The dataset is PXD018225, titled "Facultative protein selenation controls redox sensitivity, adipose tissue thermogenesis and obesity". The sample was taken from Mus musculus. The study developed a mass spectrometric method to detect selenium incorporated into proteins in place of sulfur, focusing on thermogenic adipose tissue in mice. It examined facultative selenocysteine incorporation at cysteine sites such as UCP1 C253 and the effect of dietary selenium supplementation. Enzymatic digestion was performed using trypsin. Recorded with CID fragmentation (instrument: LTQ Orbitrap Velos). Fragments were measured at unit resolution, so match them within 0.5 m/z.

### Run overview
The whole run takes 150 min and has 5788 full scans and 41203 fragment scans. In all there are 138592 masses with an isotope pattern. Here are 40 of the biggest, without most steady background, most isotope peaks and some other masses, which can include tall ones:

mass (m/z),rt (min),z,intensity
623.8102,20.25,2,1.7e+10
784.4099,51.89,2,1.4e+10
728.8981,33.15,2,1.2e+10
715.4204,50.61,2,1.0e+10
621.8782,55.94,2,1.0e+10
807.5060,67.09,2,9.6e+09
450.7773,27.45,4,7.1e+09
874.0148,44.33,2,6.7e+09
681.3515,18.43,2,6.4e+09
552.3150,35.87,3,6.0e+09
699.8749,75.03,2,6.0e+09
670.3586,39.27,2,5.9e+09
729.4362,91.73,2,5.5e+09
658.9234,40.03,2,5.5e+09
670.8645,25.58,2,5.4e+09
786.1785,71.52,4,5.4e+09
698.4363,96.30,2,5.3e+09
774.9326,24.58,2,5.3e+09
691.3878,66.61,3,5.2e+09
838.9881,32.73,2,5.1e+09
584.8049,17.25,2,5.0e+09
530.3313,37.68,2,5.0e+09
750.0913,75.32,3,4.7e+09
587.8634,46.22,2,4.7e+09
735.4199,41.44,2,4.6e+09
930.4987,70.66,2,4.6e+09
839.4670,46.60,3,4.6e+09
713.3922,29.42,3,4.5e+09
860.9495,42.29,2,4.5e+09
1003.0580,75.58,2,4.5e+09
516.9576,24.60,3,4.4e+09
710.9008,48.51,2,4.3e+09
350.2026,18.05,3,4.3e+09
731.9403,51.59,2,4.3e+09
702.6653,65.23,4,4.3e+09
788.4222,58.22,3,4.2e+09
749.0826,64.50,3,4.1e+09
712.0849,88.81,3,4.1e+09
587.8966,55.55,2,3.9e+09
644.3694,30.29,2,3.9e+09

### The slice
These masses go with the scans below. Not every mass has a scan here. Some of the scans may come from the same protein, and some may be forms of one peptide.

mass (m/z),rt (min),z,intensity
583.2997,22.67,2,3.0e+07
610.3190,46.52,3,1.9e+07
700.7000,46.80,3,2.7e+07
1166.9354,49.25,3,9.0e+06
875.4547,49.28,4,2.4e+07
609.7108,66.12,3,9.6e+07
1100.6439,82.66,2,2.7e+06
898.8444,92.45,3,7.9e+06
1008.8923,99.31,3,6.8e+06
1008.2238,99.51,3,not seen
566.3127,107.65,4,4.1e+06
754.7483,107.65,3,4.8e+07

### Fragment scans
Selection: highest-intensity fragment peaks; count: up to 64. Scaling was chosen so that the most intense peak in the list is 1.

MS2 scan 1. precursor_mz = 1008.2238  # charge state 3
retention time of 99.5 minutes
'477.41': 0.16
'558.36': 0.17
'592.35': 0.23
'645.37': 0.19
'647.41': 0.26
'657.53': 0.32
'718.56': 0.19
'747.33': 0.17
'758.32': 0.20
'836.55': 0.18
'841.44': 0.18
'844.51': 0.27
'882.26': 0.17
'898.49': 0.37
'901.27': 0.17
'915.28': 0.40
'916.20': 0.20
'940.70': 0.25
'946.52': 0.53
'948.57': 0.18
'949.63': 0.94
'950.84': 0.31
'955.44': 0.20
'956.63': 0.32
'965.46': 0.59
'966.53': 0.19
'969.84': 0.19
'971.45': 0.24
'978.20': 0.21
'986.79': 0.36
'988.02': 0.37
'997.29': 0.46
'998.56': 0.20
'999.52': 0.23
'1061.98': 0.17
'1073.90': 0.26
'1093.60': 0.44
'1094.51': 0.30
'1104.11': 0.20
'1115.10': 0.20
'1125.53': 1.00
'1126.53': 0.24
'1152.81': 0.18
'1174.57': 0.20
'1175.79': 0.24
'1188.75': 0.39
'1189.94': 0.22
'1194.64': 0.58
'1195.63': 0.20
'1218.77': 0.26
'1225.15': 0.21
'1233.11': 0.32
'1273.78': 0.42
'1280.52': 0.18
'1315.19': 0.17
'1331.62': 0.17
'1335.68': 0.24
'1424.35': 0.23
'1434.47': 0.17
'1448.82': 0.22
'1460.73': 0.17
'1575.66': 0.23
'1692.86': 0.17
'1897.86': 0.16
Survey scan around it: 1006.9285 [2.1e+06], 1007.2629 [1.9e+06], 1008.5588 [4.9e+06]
Putative peptide: (tmt)-NLTSPVGVQPILNEHTFC(nem)AGLTK(tmt) (almost certain)
Protein: Haptoglobin (Hp, Q61646)
Assignments: 477.41 y2+, 558.36 b3+, 645.37 b4+, 647.41 y4+, 718.56 y5+, 841.44 b6+, 844.51 y12++, 898.49 b7+, 901.27 y13++, 915.28 b15++, 940.70 y14-H2O++, 946.52 y6+, 949.63 y14++, 956.63 b16-H2O++, 965.46 b16++, 1093.60 y7+, 1094.51 y7+ isotope, 1125.53 b9+, 1126.53 b9+ isotope, 1188.75 b19++, 1194.64 y8+, 1195.63 y8+ isotope, 1233.11 y20++, 1273.78 b21++, 1315.19 b22-H2O++, 1331.62 y9+, 1335.68 b11+, 1448.82 b12+, 1460.73 y10+, 1897.86 y14+

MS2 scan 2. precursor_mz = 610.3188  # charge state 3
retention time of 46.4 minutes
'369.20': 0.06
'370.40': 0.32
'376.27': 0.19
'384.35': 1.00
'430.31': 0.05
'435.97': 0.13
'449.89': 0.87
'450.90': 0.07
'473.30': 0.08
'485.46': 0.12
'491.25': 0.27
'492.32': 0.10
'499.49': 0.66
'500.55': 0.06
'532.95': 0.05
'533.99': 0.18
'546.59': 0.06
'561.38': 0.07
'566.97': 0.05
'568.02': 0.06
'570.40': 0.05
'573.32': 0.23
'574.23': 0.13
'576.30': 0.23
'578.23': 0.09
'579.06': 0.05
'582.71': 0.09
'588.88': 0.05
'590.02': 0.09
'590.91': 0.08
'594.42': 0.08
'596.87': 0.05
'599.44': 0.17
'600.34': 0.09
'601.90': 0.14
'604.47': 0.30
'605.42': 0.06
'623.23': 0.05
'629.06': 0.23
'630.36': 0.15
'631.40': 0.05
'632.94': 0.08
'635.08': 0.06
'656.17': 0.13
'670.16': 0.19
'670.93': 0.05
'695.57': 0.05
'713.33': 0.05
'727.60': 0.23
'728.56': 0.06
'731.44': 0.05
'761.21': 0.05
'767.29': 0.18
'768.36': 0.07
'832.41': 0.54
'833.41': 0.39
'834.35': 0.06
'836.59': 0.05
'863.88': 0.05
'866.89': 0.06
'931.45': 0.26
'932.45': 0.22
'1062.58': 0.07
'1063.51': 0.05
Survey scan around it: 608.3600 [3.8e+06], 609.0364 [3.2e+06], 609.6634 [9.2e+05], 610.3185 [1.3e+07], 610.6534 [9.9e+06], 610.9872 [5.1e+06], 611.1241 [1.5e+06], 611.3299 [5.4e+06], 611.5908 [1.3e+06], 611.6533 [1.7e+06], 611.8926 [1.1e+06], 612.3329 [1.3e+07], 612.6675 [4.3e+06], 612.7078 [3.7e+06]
Putative peptide: (tmt)-DIDGHMVC(nem)LDK(tmt) (almost certain)
Protein: Phospholipid hydroperoxide glutathione peroxidase GPX4 (Gpx4, O70325)
Assignments: 376.27 y1+, 384.35 b5++, 430.31 a2+, 449.89 b6++, 473.30 y2-H2O+, 491.25 y2+, 492.32 y2+ isotope, 499.49 b7++, 573.32 b3+, 629.06 y8++, 630.36 b4+, 631.40 b4+ isotope, 670.16 b9++, 727.60 b10++, 767.29 b5+, 768.36 b5+ isotope, 832.41 y4+, 931.45 y5+, 1062.58 y6+, 1063.51 y6+ isotope

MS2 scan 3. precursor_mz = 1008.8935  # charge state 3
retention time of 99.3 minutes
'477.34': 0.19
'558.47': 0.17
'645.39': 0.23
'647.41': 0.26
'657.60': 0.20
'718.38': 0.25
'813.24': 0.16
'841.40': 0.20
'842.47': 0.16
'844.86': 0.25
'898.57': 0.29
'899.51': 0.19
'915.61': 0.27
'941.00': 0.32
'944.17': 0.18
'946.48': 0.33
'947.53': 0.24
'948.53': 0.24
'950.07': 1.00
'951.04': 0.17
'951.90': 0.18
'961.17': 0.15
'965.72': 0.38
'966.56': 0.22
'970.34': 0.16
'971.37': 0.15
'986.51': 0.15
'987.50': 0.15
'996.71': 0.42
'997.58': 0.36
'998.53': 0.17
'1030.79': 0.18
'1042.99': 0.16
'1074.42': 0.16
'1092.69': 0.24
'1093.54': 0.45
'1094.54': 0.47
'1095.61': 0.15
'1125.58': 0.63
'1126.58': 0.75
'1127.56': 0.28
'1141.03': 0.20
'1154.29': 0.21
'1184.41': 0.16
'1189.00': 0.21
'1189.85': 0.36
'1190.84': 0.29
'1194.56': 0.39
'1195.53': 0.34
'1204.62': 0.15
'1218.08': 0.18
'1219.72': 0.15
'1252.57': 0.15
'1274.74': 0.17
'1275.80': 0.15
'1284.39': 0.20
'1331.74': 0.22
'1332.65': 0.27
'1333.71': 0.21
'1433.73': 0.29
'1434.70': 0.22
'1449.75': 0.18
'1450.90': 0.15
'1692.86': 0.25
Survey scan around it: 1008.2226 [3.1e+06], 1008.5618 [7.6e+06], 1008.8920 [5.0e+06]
Putative peptide: (tmt)-NLTSPVGVQPILN(deam)EHTFC(nem)AGLTK(tmt) picked at isotope +1 (more likely than not); alternatively (tmt)-NLTSPVGVQPILNEHTFC(nem)AGLTK(tmt) picked at isotope +2 (less likely)
Either deamidation, or the instrument picked a heavier isotope.
Protein: Haptoglobin (Hp, Q61646)
Assignments, taking the likeliest candidate: 477.34 y2+, 645.39 b4+, 647.41 y4+, 718.38 y5+, 841.40 b6+, 844.86 y12++, 898.57 b7+, 899.51 b7+ isotope, 915.61 b15++, 941.00 y14-H2O++, 946.48 y6+, 947.53 y6+ isotope, 950.07 y14++, 965.72 b16++, 1093.54 y7+, 1125.58 b9+, 1189.00 b19++, 1189.85 y19++, 1194.56 y8+, 1195.53 y8+ isotope, 1204.62 b10-H2O+, 1218.08 b20++, 1284.39 y21++, 1331.74 y9+, 1692.86 b14+

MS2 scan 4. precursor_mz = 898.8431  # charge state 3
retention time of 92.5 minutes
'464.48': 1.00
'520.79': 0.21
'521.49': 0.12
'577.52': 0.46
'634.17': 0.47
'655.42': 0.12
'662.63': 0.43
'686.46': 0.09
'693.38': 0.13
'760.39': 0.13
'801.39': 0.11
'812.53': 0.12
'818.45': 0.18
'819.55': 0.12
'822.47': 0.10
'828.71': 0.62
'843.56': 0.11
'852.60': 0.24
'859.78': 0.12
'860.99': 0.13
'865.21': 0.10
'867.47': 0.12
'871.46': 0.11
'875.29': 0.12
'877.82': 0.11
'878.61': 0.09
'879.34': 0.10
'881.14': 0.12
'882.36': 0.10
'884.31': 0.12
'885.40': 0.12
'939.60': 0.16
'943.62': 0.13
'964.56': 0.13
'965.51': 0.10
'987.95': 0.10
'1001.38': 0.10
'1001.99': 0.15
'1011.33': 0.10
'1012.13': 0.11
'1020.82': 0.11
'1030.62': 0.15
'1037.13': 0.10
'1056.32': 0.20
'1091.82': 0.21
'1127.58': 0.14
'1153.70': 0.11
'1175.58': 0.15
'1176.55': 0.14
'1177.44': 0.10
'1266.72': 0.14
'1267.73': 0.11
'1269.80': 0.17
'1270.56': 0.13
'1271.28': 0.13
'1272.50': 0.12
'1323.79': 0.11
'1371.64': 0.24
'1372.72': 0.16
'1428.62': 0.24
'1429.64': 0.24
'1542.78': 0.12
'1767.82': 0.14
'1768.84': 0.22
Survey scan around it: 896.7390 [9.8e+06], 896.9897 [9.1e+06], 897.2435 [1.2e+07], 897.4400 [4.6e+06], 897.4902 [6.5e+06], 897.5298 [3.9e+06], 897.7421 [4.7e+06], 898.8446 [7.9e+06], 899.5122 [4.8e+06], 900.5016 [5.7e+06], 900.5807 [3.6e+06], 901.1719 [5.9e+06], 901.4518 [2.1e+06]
Putative peptide: (tmt)-GAK(tmt)PDLILGPVC(nem)EYAAAPVAR (almost certain)
Protein: Atrial natriuretic peptide receptor 3 (Npr3, P70180)
Assignments: 464.48 b5++, 520.79 b6++, 577.52 b7++, 634.17 b8++, 655.42 y7+, 662.63 b9++, 686.46 y12++, 760.39 b11++, 801.39 y8-NH3+, 812.53 b4+, 818.45 y8+, 819.55 y8+ isotope, 884.31 y16++, 1020.82 b14++, 1056.32 b15++, 1091.82 b16++, 1127.58 b17++, 1153.70 b7+, 1175.58 y10+ or b18++, 1266.72 b8+, 1267.73 b8+ isotope, 1323.79 b9+, 1371.64 y12+, 1372.72 y12+ isotope, 1428.62 y13+, 1429.64 y13+ isotope, 1767.82 y16+

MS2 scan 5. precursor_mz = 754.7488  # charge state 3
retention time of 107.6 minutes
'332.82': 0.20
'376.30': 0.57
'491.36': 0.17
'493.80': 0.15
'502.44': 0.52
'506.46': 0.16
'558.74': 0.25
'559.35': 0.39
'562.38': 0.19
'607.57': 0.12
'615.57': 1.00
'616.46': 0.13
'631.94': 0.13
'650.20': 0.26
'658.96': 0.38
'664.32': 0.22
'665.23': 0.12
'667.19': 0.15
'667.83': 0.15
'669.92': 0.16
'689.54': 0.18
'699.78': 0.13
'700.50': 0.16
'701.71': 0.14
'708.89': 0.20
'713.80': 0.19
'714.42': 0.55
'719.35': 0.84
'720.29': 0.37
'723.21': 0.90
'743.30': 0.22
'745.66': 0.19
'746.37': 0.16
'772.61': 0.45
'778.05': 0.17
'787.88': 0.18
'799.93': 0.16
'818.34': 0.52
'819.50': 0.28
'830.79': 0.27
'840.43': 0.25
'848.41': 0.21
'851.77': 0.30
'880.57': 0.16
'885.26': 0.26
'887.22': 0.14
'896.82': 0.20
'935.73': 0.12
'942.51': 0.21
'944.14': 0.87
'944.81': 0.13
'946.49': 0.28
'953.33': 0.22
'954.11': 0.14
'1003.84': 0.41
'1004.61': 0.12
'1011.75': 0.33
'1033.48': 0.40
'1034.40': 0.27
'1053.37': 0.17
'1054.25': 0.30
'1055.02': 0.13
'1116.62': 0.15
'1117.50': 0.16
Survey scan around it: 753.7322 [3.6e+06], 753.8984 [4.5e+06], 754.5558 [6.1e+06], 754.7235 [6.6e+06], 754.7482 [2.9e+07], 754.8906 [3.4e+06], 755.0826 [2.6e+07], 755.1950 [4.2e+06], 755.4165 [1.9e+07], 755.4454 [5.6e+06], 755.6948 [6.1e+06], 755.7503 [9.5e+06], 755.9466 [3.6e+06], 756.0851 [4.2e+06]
Putative peptide: (tmt)-YRDPLEIISQVC(nem)DK(tmt) (almost certain)
Protein: Immunity-related GTPase family M protein 3 (Igtp, Q9DCE9)
Assignments: 332.82 b3++, 376.30 y1+, 491.36 y2+, 502.44 b6++, 558.74 b7++, 615.57 b8++, 658.96 b9++, 664.32 b3+, 665.23 b3+ isotope, 719.35 y3+, 720.29 y3+ isotope, 723.21 b10++, 772.61 b11++, 799.93 y11++, 818.34 y4+, 819.50 y4+ isotope, 935.73 y13++, 944.14 b13++, 946.49 y5+, 1033.48 y6+, 1034.40 y6+ isotope, 1116.62 b7+

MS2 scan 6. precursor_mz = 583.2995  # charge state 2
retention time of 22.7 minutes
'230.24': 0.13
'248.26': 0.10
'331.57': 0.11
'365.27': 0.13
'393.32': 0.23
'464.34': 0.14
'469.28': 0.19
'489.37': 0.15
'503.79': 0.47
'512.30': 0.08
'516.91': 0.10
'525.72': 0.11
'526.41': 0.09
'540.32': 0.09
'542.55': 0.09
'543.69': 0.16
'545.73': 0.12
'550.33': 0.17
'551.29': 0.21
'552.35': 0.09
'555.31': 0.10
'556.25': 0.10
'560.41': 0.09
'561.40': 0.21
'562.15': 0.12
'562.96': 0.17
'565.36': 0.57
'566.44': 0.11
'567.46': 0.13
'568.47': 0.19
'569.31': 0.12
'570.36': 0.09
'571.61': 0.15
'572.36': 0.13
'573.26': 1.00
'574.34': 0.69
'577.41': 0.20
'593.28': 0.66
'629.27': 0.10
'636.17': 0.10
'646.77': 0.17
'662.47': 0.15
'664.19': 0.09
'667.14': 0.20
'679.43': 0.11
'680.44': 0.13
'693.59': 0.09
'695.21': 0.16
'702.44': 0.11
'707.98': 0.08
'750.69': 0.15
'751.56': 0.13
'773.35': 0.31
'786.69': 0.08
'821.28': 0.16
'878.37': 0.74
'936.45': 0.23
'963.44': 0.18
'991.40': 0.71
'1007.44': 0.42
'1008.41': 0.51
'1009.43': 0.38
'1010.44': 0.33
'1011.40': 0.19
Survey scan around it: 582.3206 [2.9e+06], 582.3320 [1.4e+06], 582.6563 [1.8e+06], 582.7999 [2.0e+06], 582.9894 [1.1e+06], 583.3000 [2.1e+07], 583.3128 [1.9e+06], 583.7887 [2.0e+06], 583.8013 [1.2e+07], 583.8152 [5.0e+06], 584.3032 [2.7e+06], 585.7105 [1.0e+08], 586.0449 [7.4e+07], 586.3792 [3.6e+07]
Putative peptide: (tmt)-YAEC(nem)GLR (almost certain)
Protein: Phospholipid hydroperoxide glutathione peroxidase GPX4 (Gpx4, O70325)
Assignments: 365.27 a1+, 393.32 b1+, 464.34 b2+, 556.25 y4-NH3+, 565.36 a3+, 573.26 y4+, 593.28 b3+, 702.44 y5+, 773.35 y6+, 821.28 b4+, 878.37 b5+, 991.40 b6+

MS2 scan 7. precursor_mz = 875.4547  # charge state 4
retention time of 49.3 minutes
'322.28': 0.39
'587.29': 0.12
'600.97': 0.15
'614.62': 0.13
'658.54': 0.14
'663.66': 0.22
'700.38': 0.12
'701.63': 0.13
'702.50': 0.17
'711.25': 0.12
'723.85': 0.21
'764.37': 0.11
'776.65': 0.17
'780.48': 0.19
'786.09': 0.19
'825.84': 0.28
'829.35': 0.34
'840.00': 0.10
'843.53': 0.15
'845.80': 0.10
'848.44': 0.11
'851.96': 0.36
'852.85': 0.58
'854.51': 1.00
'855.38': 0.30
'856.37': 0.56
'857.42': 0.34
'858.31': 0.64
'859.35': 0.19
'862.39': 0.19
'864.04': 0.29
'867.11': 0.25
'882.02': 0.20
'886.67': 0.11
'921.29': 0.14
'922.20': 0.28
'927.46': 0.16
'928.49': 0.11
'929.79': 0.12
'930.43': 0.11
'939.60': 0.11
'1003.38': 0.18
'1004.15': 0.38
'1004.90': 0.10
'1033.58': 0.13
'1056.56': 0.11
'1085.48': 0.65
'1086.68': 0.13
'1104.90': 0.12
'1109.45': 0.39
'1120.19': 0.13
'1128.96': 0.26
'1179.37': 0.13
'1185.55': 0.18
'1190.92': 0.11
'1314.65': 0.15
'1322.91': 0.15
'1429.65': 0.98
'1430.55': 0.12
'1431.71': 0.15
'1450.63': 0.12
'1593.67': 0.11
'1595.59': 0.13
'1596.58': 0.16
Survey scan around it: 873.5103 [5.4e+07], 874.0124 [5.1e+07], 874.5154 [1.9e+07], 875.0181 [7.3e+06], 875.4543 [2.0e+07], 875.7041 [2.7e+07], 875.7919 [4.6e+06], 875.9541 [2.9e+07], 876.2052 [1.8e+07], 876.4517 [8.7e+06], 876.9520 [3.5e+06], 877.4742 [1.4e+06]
Putative peptide: (tmt)-K(tmt)LELEEPDSANSSFYSTQSAPASQANLR (highly likely)
Protein: Nuclear mitotic apparatus protein 1 (Numa1, E9Q7G0)
Assignments: 587.29 b1+, 600.97 b6++, 700.38 b2+, 786.09 b10++, 829.35 b3+, 856.37 y8+, 857.42 y8+ isotope, 886.67 b12++, 927.46 y9+, 928.49 y9+ isotope, 1003.38 b14++, 1085.48 b15++, 1128.96 b16++, 1179.37 b17++

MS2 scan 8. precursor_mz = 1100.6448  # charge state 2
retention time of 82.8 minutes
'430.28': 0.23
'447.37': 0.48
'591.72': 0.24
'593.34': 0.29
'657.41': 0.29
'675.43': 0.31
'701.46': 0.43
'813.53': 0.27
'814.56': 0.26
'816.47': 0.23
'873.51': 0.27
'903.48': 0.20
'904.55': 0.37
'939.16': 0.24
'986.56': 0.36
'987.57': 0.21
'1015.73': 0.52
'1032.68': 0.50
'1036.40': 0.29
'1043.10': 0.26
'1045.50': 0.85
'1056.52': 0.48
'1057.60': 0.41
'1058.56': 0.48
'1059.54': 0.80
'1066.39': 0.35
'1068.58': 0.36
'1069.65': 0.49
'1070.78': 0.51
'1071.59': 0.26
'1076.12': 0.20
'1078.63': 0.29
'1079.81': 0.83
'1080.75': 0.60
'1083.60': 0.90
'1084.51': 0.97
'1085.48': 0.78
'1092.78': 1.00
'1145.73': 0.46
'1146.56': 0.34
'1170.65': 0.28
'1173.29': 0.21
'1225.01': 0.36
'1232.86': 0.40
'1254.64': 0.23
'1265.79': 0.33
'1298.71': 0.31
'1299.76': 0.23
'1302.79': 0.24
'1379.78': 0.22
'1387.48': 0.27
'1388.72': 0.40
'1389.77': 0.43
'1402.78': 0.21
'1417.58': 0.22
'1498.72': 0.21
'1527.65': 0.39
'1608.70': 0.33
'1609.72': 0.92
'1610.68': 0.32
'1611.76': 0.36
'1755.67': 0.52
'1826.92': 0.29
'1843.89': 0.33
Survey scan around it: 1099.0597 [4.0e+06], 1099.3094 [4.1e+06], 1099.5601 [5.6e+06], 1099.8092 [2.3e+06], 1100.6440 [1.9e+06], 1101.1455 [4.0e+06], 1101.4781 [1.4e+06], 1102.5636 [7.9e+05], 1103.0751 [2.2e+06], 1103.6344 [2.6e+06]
Putative peptide: (tmt)-LQTQLNELQAQLSQK(tmt) (highly likely)
Protein: Nuclear mitotic apparatus protein 1 (Numa1, E9Q7G0)
Assignments: 813.53 b5+, 903.48 y6+, 1056.52 b7+, 1057.60 b7+ isotope, 1387.48 y10+, 1609.72 b12+, 1610.68 b12+ isotope

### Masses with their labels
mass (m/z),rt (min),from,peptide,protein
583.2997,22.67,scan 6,(tmt)-YAEC(nem)GLR,Gpx4
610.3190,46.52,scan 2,(tmt)-DIDGHMVC(nem)LDK(tmt),Gpx4
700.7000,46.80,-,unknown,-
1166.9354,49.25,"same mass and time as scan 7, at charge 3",(tmt)-K(tmt)LELEEPDSANSSFYSTQSAPASQANLR,Numa1
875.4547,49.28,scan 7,(tmt)-K(tmt)LELEEPDSANSSFYSTQSAPASQANLR,Numa1
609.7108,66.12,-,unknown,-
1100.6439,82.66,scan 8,(tmt)-LQTQLNELQAQLSQK(tmt),Numa1
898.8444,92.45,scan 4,(tmt)-GAK(tmt)PDLILGPVC(nem)EYAAAPVAR,Npr3
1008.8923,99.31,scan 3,(tmt)-NLTSPVGVQPILN(deam)EHTFC(nem)AGLTK(tmt) picked at isotope +1 (uncertain),Hp
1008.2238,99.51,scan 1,(tmt)-NLTSPVGVQPILNEHTFC(nem)AGLTK(tmt),Hp
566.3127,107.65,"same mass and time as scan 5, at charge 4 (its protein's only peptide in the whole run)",(tmt)-YRDPLEIISQVC(nem)DK(tmt),Igtp (rests on one peptide)
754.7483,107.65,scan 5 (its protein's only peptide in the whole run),(tmt)-YRDPLEIISQVC(nem)DK(tmt),Igtp (rests on one peptide)

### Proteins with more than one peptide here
- Scans 2 and 6: 2 peptides of Phospholipid hydroperoxide glutathione peroxidase GPX4 (Gpx4, O70325). These scans cover residues 48-58 and 90-96 of its 197 residues.
- Scans 7 and 8: 2 peptides of Nuclear mitotic apparatus protein 1 (Numa1, E9Q7G0). These scans cover residues 1571-1585 and 1804-1831 of its 2094 residues.